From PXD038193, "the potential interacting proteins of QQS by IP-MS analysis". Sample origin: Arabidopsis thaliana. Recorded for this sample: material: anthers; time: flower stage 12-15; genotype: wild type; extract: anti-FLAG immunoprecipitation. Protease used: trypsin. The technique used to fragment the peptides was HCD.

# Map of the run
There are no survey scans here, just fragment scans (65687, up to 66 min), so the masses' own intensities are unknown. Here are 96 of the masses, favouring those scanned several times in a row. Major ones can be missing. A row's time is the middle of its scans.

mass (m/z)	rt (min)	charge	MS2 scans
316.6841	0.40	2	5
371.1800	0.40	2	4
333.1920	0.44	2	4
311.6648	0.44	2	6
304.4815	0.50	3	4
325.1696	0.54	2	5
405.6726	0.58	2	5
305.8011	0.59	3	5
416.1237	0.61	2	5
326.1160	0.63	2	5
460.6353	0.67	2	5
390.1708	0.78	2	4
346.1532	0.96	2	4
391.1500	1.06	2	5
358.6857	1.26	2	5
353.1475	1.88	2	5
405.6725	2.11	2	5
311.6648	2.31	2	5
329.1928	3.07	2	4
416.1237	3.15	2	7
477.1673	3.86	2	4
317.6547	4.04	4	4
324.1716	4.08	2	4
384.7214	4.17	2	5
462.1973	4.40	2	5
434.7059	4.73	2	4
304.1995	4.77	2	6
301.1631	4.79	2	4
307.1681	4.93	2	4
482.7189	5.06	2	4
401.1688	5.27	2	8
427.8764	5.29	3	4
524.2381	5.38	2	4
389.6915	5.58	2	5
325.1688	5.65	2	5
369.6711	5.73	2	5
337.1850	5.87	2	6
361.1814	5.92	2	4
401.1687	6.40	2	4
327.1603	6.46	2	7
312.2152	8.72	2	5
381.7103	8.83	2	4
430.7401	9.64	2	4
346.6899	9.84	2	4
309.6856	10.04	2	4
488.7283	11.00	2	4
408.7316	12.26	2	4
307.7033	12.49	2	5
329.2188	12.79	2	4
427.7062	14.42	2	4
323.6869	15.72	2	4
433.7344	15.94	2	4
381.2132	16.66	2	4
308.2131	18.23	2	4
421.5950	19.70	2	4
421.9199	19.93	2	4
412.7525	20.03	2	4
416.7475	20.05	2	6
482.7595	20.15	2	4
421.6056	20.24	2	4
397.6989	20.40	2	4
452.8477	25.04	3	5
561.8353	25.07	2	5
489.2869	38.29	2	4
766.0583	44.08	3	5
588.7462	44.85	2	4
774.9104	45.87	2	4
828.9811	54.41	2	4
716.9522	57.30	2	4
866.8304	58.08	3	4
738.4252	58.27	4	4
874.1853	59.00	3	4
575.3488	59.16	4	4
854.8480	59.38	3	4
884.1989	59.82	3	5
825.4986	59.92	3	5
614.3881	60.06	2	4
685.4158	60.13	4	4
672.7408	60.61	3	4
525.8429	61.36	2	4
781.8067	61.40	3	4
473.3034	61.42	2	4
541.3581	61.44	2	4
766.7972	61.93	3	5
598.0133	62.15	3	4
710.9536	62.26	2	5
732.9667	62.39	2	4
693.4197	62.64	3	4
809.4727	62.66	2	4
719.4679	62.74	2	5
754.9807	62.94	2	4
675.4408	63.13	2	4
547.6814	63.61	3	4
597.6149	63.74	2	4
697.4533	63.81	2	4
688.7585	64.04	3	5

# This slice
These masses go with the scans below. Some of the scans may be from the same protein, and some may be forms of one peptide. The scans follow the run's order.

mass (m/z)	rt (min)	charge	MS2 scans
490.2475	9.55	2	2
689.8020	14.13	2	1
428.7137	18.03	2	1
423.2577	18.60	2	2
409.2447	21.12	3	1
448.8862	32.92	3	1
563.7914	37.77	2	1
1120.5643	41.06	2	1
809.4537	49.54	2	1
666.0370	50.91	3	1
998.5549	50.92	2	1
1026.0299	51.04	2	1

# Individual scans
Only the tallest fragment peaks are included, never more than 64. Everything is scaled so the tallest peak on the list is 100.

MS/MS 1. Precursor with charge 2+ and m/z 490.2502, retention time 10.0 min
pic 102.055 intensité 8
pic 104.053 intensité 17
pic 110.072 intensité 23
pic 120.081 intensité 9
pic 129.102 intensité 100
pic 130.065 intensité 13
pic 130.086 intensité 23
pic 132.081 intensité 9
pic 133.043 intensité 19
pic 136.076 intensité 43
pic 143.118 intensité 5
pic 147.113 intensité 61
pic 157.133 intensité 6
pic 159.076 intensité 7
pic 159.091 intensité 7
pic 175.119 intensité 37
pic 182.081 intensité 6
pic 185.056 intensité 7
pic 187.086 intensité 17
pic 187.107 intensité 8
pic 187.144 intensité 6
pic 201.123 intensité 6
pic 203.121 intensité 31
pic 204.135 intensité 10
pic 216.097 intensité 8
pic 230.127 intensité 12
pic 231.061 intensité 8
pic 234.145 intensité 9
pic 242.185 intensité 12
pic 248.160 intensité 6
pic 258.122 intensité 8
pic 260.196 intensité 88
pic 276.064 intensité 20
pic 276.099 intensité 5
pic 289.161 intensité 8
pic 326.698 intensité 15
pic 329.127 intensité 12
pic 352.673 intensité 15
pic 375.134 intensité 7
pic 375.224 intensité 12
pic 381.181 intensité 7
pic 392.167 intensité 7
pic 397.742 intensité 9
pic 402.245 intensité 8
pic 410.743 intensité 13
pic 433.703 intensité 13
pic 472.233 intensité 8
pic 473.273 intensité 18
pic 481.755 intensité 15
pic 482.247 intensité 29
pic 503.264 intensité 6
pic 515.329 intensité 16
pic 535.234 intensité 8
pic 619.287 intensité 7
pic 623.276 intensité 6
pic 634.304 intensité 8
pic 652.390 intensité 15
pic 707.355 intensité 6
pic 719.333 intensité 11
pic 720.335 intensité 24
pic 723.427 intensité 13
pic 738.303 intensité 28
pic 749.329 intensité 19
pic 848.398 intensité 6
Sequence: LKDDDFAR - 0.90
From: Diacylglycerol kinase 5 (DGK5, Q9C5E5)
Ions assigned:
y1	175.119
y6	738.303
y7²⁺	433.703
b2	242.185
immonium F	120.081
b4	472.233
y7-H2O	848.398
y5	623.276

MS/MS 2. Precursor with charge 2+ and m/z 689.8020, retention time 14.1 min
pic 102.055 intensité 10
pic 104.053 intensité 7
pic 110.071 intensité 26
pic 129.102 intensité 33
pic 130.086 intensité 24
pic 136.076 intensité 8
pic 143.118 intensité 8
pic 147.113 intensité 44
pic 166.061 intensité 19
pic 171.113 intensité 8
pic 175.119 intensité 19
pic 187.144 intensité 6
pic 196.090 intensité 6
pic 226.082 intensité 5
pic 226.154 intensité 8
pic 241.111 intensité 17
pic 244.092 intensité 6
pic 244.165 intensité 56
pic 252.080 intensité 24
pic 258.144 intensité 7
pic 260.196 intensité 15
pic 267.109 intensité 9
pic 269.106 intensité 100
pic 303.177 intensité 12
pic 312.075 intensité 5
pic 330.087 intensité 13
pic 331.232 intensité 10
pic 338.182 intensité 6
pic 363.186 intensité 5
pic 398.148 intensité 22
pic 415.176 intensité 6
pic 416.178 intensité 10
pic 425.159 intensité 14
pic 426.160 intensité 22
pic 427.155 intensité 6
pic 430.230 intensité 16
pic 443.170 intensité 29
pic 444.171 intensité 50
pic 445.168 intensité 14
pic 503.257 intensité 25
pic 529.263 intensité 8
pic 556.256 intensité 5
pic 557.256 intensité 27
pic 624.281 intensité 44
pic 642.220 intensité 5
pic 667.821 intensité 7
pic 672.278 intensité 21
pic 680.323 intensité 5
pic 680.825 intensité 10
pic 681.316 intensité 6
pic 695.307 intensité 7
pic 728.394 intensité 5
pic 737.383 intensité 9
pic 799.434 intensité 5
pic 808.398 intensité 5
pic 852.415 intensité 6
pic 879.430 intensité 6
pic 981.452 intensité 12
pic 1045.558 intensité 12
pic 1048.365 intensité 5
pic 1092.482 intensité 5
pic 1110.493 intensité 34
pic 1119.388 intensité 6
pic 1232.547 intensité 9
Sequence: MHEEDYNEALK - 0.99
From: Coatomer subunit epsilon-1 (At1g30630, Q9SA78)
Ions assigned:
b2	269.106
y1	147.113
y10²⁺	624.281
y9	1110.493
y1-H2O	129.102
immonium H	110.071
y1-NH3	130.086
b3	398.148
a2	241.111
y2	260.196
y8	981.452
immonium E	102.055
y3	331.232
y6	737.383
immonium Y	136.076
immonium M	104.053
y7	852.415
b5	642.220
y9-H2O	1092.482
b8	1048.365

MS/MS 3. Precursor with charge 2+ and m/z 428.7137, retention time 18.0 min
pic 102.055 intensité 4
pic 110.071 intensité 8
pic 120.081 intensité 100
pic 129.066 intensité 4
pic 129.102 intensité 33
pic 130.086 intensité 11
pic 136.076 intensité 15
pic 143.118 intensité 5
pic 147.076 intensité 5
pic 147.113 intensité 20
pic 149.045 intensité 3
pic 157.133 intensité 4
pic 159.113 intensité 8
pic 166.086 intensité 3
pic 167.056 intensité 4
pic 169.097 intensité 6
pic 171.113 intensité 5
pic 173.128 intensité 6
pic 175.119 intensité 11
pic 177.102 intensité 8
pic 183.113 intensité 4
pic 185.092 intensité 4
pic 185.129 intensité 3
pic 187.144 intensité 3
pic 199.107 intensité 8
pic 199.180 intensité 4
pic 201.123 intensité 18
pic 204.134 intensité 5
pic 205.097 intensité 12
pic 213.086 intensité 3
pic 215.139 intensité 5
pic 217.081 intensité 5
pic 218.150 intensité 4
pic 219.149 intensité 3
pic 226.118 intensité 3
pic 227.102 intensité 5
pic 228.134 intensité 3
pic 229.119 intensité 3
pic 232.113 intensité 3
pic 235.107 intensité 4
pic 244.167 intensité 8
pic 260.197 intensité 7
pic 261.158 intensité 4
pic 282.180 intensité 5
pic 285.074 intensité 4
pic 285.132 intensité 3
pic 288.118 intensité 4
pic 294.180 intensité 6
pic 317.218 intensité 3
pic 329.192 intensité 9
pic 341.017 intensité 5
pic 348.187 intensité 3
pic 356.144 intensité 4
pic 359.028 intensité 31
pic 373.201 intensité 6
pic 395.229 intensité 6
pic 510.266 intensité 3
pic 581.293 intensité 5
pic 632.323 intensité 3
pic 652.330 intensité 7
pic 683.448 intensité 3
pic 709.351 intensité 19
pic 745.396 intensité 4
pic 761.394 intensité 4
Sequence: FGAADTFK - 0.99
From: Diacylglycerol kinase 5 (DGK5, Q9C5E5)
Ions assigned:
immonium F	120.081
y1-H2O	129.102
y1	147.113
y7	709.351
b2	205.097
y1-NH3	130.086
a2	177.102
y6	652.330
y2	294.180
y3	395.229
y5	581.293
ADT internal	288.118

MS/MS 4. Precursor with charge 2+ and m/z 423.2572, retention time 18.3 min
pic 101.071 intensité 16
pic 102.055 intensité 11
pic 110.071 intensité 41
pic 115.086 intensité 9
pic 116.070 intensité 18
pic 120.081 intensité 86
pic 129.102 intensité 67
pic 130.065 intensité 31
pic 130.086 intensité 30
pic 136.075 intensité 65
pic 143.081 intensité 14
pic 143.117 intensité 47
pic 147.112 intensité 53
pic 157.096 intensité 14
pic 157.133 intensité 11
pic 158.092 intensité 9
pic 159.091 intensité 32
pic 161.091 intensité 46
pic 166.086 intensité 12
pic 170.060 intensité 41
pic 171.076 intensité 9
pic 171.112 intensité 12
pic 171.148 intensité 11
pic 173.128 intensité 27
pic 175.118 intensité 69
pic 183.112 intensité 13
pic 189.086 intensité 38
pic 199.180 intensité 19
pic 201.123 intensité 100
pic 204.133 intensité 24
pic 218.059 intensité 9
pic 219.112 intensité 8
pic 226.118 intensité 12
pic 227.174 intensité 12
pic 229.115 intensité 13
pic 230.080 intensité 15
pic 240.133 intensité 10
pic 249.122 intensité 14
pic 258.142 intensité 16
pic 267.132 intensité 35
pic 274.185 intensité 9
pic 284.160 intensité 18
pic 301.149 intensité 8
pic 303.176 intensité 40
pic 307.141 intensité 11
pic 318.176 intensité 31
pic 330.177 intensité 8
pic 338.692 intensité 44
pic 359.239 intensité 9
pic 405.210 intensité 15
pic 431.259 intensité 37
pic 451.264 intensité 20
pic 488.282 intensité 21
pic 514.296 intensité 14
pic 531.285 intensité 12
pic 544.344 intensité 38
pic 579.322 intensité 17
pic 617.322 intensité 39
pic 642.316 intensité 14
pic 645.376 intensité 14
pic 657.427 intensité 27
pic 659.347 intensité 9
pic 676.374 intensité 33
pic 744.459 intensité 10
Sequence: TSLILNGK - 0.98
From: Coatomer subunit epsilon-1 (At1g30630, Q9SA78) (or a close relative)
Ions assigned:
y1-H2O	129.102
y1	147.112
a2	161.091
b2	189.086
y5	544.344
y4	431.259
y3	318.176
y1-NH3	130.086
y6	657.427
y2	204.133
b3-H2O	284.160
y7	744.459
b2-H2O	171.076
y3-NH3	301.149

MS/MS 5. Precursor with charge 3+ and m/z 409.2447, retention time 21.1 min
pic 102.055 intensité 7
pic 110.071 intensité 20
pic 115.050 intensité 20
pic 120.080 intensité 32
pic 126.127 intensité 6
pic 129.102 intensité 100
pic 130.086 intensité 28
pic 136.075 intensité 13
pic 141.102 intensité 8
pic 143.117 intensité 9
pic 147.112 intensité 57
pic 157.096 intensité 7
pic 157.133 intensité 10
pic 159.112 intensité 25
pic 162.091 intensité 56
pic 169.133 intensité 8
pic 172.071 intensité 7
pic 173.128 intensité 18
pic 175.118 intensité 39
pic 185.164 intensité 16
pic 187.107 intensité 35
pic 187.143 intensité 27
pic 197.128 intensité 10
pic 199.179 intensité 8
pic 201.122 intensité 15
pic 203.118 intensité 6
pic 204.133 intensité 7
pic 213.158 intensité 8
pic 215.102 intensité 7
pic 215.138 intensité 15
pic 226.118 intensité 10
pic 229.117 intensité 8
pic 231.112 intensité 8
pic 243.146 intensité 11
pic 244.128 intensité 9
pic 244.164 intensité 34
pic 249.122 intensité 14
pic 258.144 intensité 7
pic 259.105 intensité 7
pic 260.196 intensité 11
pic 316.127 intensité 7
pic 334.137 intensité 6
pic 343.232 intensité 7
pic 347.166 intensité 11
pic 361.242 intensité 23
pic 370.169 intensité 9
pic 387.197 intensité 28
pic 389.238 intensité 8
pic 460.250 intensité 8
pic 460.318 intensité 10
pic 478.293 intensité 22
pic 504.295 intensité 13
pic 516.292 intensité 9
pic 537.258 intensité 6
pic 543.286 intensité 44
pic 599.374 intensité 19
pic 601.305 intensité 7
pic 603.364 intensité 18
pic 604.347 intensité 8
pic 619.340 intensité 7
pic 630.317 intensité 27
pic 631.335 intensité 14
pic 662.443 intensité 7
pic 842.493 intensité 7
Sequence: GGGVLDKPIIEK - 0.99
From: ATP-dependent Clp protease adapter protein CLPS1, chloroplastic (CPLS1, Q9SX29)
Ions assigned:
y1-H2O	129.102
y1	147.112
y1-NH3	130.086
y8²⁺	478.293
b2	115.050
y5	599.374
y3	389.238
y2-H2O	258.144
b3	172.071
immonium E	102.055
y7	842.493

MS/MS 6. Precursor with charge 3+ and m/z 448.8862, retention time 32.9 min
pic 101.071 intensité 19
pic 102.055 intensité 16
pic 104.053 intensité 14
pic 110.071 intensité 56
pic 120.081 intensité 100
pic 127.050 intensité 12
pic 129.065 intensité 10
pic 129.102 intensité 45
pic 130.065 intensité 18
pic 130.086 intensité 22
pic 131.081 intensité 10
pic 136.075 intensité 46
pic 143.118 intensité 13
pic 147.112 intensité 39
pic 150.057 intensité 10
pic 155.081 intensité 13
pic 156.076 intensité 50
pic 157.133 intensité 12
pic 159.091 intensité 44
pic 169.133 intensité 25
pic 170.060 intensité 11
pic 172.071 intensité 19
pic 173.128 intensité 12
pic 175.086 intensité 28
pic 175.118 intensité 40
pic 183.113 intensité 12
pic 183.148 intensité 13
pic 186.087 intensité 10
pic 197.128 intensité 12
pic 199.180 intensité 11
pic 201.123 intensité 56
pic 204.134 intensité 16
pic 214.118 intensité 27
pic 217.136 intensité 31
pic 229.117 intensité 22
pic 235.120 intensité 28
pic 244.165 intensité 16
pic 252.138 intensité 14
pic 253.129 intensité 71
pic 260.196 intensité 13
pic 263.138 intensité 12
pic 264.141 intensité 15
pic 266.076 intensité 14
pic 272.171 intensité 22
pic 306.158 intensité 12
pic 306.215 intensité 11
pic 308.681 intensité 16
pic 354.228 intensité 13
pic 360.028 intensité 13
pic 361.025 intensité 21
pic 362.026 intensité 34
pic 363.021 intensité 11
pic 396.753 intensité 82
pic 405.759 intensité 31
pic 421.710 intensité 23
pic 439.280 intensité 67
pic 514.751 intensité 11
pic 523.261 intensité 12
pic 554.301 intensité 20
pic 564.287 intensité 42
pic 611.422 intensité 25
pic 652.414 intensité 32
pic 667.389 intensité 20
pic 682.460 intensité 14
Sequence: NGQWQDLHIPH - 0.99
From: Diacylglycerol kinase 5 (DGK5, Q9C5E5)
Ions assigned:
y2	253.129
immonium H	110.071
y1	156.076
immonium W	159.091
y2-H2O	235.120
y7-NH3²⁺	421.710
immonium Q	101.071
b2	172.071
y5²⁺	308.681
y4²⁺	252.138
y8²⁺	523.261
y8-NH3²⁺	514.751

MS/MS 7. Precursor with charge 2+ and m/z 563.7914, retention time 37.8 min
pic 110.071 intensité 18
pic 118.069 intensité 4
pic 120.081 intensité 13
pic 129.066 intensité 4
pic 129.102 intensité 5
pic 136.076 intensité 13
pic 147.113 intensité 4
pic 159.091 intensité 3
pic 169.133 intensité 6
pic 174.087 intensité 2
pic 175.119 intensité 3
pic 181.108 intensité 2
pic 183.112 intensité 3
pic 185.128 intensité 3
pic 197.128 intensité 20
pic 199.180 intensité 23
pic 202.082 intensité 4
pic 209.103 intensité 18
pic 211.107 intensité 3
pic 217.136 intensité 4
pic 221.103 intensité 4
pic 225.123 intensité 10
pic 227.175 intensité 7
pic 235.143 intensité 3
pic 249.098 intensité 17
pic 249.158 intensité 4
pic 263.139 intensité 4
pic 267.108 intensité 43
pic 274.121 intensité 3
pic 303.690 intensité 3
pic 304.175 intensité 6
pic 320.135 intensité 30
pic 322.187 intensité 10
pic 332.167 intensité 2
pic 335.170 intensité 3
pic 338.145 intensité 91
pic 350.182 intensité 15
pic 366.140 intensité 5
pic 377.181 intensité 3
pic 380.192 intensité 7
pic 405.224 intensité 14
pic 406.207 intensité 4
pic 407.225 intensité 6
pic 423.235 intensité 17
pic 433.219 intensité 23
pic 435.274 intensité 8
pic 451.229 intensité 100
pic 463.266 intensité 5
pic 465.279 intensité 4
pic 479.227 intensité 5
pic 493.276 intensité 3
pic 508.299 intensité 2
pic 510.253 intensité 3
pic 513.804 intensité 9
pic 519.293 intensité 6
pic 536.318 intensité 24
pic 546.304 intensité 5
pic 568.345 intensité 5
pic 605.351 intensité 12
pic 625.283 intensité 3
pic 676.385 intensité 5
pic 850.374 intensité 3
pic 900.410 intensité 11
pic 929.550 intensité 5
Sequence: LIFQDFSEK - 0.70; else other - 0.30
From: Coatomer subunit epsilon-1 (At1g30630, Q9SA78), if the peptide is right
Ions assigned:
a2	199.180
immonium F	120.081
y7	900.410
b2	227.175
y1-H2O	129.102
y1	147.113
y5	625.283
y4	510.253

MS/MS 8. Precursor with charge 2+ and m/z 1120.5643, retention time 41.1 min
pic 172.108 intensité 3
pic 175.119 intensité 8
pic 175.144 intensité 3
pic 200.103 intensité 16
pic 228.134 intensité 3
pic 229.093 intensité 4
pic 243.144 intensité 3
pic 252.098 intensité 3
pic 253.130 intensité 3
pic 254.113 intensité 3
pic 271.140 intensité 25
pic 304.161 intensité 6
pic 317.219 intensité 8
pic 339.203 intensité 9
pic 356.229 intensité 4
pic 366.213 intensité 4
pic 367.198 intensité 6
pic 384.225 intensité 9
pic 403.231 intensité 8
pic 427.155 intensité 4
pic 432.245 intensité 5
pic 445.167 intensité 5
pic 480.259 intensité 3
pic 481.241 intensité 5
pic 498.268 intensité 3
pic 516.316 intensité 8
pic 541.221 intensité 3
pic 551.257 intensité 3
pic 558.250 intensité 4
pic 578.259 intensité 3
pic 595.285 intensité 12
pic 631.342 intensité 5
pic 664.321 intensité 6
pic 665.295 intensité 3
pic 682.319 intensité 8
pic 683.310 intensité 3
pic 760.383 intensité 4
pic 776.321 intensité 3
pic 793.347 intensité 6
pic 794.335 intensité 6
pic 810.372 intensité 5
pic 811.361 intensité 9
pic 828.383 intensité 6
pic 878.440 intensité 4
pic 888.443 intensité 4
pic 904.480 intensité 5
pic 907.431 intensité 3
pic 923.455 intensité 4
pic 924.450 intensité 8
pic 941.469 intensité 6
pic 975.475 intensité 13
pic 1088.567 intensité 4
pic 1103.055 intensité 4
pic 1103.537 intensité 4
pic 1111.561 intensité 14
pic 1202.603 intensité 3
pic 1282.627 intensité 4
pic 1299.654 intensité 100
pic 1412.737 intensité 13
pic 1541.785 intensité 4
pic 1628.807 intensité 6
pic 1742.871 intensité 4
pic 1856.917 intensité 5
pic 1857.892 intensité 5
Sequence: QAAINNSEIPNLSQEDIVER - 0.99
From: Coatomer subunit epsilon-1 (At1g30630, Q9SA78)
Ions assigned:
y11	1299.654
b3	271.140
b2	200.103
parent-H2O²⁺	1111.561
y12	1412.737
y8	975.475
b6-NH3	595.285
b4	384.225
b8-NH3	811.361
y3	403.231
y4	516.316
y1	175.119
b9-NH3	924.450
b7-NH3	682.319
b8	828.383
b4-NH3	367.198
y2	304.161
b9	941.469
y14	1628.807
b5-NH3	481.241
b8-H2O	810.372
NNSE internal	445.167
y16	1856.917
y5	631.342
b4-H2O	366.213
y6	760.383
NN internal	229.093
y7	888.443
b9-H2O	923.455
y13	1541.785
y11-NH3	1282.627
y9	1088.567
a4	356.229
y15	1742.871
y10	1202.603
b3-H2O	253.130
b3-NH3	254.113
b5	498.268
a2	172.108
IN internal	228.134
b5-H2O	480.259
a3	243.144

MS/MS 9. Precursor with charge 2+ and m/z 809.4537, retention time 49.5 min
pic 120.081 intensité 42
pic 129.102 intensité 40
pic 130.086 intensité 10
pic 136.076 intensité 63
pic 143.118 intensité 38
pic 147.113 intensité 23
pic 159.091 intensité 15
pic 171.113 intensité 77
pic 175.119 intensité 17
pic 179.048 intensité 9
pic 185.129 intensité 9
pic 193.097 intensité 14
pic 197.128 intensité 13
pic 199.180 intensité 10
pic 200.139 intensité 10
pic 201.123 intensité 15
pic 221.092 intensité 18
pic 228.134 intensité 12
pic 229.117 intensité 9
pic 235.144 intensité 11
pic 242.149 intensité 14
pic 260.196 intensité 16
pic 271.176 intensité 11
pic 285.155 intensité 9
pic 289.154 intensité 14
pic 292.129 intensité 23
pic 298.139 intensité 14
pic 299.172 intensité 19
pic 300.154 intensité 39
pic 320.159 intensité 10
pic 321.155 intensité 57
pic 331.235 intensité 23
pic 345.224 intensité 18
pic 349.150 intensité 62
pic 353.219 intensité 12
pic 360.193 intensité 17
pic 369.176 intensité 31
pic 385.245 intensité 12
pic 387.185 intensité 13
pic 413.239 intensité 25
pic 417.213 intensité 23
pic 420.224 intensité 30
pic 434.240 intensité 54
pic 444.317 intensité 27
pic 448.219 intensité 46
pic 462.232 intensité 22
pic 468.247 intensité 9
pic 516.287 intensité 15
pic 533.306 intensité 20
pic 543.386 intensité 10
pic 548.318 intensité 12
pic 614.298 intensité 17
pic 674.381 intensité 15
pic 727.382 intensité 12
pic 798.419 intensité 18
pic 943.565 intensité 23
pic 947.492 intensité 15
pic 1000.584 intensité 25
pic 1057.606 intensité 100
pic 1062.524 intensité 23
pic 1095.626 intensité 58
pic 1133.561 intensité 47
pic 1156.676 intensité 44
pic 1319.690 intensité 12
Sequence: IGAGYVGGPTMAVIALK - 0.99
From: UDP-glucose 6-dehydrogenase 2 (UGD2, Q9LIA8) (or a close relative)
Ions assigned:
y11	1057.606
b2	171.113
immonium Y	136.076
GAGY internal	349.150
a5	434.240
y12	1156.676
y1-H2O	129.102
a2	143.118
y4	444.317
y10	1000.584
y9	943.565
y3	331.235
AGY internal	292.129
y1	147.113
b5	462.232
b4	299.172
y2	260.196
b3	242.149
a4	271.176
y1-NH3	130.086
y5	543.386
GYV internal	320.159

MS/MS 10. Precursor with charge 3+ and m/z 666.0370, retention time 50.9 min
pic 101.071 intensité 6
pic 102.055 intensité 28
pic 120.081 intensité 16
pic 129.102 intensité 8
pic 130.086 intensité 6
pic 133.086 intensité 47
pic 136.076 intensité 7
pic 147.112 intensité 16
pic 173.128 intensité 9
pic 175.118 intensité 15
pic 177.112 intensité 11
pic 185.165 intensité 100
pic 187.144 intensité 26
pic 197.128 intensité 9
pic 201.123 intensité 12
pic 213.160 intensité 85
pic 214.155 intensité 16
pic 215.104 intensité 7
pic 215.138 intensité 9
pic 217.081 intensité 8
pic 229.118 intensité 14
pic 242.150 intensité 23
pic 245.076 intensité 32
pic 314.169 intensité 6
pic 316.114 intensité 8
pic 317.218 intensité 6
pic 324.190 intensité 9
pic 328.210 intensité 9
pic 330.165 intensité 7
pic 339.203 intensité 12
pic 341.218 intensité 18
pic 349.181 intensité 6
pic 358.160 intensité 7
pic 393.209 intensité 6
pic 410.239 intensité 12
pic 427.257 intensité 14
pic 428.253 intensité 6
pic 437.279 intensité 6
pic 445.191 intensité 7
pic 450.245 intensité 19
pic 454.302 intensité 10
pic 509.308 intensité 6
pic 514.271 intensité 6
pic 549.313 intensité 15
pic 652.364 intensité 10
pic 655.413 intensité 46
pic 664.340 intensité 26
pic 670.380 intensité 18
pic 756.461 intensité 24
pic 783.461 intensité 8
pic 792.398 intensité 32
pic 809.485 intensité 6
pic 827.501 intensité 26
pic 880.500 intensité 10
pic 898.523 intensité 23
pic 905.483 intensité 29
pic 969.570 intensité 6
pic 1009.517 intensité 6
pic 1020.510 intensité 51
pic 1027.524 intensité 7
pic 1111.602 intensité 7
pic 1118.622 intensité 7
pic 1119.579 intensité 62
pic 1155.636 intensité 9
Sequence: QLVISEIDEAAATPLQAVK - 0.99
From: Coatomer subunit epsilon-1 (At1g30630, Q9SA78)
Ions assigned:
y6	655.413
immonium E	102.055
y8	827.501
y7	756.461
b2	242.150
b3	341.218
b6	670.380
y1	147.112
a2	214.155
PLQA internal	410.239
PLQ internal	339.203
b6-H2O	652.364
b4	454.302
y6²⁺	328.210
b3-NH3	324.190
DEA internal	316.114
b7	783.461
y1-H2O	129.102
ISE internal	330.165
EID internal	358.160
SEID internal	445.191
b9	1027.524
y8-H2O	809.485
y10	969.570
y4-NH3	428.253
a1	101.071
PLQAV internal	509.308
y1-NH3	130.086
b4-NH3	437.279
y3	317.218
b9-H2O	1009.517

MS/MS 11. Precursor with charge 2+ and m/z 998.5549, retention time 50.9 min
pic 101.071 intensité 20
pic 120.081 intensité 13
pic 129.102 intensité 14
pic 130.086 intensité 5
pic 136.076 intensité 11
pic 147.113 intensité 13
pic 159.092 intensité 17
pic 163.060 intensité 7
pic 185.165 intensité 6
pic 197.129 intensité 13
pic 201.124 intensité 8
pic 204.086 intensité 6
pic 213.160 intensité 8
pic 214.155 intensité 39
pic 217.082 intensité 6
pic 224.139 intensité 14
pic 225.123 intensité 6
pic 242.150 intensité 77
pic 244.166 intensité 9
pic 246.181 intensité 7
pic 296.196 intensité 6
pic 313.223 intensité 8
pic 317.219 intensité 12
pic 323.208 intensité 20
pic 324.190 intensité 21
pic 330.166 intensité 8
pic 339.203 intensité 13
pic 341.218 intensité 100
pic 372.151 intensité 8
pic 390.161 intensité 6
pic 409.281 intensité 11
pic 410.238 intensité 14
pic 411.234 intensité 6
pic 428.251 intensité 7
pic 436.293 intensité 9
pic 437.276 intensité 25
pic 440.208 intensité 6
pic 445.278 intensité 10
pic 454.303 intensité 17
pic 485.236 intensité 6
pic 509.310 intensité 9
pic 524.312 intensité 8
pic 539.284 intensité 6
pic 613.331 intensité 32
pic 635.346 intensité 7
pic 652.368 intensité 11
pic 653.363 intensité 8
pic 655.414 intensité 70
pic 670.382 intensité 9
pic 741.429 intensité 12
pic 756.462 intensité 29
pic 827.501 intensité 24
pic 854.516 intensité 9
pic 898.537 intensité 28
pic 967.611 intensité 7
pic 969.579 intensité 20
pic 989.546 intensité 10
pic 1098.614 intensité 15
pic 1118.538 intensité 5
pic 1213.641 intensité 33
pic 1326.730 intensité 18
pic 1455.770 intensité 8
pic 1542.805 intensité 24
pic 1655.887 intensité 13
Same neutral mass as scan 10, in a different charge state and at about the same time. Shared peaks include scan 10's b4, b6, y1, y3, y6, y7, y8 and y10.
Sequence: QLVISEIDEAAATPLQAVK - 0.99
From: Coatomer subunit epsilon-1 (At1g30630, Q9SA78)
Ions assigned:
b3	341.218
b2	242.150
y6	655.414
a2	214.155
y12	1213.641
y7	756.462
y9	898.537
b4-NH3	437.276
y15	1542.805
y8	827.501
b3-NH3	324.190
y10	969.579
b3-H2O	323.208
a1	101.071
y13	1326.730
b4	454.303
y11	1098.614
PLQA internal	410.238
y1-H2O	129.102
b2-H2O	224.139
PLQ internal	339.203
y1	147.113
y16	1655.887
y3	317.219
b6-H2O	652.368
parent-H2O²⁺	989.546
y4	445.278
PLQAV internal	509.310
b4-H2O	436.293
b6	670.382
a3	313.223
b5-NH3	524.312
IS internal	201.124
ISE internal	330.166
LV internal	213.160
y14	1455.770
y4-NH3	428.251
y2	246.181
LV-CO internal	185.165
b2-NH3	225.123
SE internal	217.082
y1-NH3	130.086

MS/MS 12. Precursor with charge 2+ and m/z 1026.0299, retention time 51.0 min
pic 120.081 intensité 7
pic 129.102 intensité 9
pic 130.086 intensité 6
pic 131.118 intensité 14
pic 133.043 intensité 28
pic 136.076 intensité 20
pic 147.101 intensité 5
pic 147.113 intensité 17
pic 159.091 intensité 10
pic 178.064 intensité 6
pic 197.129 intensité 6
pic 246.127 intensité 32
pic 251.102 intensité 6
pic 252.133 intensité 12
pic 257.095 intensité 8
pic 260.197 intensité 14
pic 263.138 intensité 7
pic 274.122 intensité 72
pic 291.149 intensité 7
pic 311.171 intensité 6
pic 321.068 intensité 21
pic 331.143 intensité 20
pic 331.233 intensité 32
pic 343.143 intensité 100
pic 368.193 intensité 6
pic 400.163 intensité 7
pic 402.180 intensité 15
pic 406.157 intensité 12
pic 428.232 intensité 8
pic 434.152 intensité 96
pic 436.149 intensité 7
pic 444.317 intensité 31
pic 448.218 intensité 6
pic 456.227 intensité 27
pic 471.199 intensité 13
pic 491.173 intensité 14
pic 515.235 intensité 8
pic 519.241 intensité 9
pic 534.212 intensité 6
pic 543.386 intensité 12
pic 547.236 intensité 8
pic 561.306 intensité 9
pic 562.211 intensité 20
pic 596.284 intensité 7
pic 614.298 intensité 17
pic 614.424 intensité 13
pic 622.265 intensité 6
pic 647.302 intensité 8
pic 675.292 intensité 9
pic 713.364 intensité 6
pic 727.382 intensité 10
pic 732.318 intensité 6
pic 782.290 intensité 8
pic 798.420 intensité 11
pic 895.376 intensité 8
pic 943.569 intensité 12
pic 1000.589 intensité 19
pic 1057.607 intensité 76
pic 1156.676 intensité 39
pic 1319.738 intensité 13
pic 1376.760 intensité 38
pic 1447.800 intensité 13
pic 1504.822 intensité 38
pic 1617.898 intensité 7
Compared with scan 9, this peptide measures about 433.15 Da heavier. Shared peaks include scan 9's y2, y3, y4, y5, y9, y10, y11 and y12. Moved by the same mass: scan 9's b3 to 675.292 (b6 here), b4 to 732.318 (b7 here), b5 to 895.376 (b8 here).
Sequence: IC(cam)C(cam)IGAGYVGGPTMAVIALK - 0.99
From: UDP-glucose 6-dehydrogenase 2 (UGD2, Q9LIA8) (or a close relative)
Ions assigned:
b3	434.152
y11	1057.607
b2	274.122
y12	1156.676
y14	1376.760
y16	1504.822
y3	331.233
a2	246.127
y4	444.317
immonium C(cam)	133.043
C(cam)C(cam) internal	321.068
immonium Y	136.076
C(cam)IG internal	331.143
y10	1000.589
y1	147.113
C(cam)IGA internal	402.180
y2	260.197
C(cam)C(cam)IG internal	491.173
y6	614.424
y13	1319.738
y15	1447.800
y9	943.569
y5	543.386
a3	406.157
y1-H2O	129.102
a4	519.241
b6	675.292
a6	647.302
b8	895.376
b4	547.236
y17	1617.898
YV internal	263.138
VGGP internal	311.171
y1-NH3	130.086
b7	732.318

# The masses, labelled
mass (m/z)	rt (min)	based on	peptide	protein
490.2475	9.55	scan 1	LKDDDFAR	DGK5
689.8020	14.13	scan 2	MHEEDYNEALK	At1g30630
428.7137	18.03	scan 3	FGAADTFK	DGK5
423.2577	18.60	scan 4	TSLILNGK	At1g30630 (or a close relative)
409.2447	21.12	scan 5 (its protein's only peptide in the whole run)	GGGVLDKPIIEK	CPLS1 (rests on one peptide)
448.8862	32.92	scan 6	NGQWQDLHIPH	DGK5
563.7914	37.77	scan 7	LIFQDFSEK (uncertain)	At1g30630, if the peptide is right
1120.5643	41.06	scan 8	QAAINNSEIPNLSQEDIVER	At1g30630
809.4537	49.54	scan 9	IGAGYVGGPTMAVIALK	UGD2 (or a close relative)
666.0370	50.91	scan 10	QLVISEIDEAAATPLQAVK	At1g30630
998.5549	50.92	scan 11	QLVISEIDEAAATPLQAVK	At1g30630
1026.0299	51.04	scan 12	IC(cam)C(cam)IGAGYVGGPTMAVIALK	UGD2 (or a close relative)

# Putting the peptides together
- Scans 1, 3 and 6: 3 peptides of Diacylglycerol kinase 5 (DGK5, Q9C5E5). These scans cover residues 92-99, 303-313 and 473-480 of its 509 residues.
- Scans 2, 4, 8, 10 and 11: 4 peptides of Coatomer subunit epsilon-1 (At1g30630, Q9SA78). These scans cover residues 23-42, 57-75, 118-128 and 205-212 of its 292 residues. 1 of the peptides could also come from a close relative. Scan 7 may belong here too.
- Scans 9 and 12: 2 peptides of UDP-glucose 6-dehydrogenase 2 (UGD2, Q9LIA8). These scans cover residues 4-23 of its 480 residues. Each could also come from a close relative.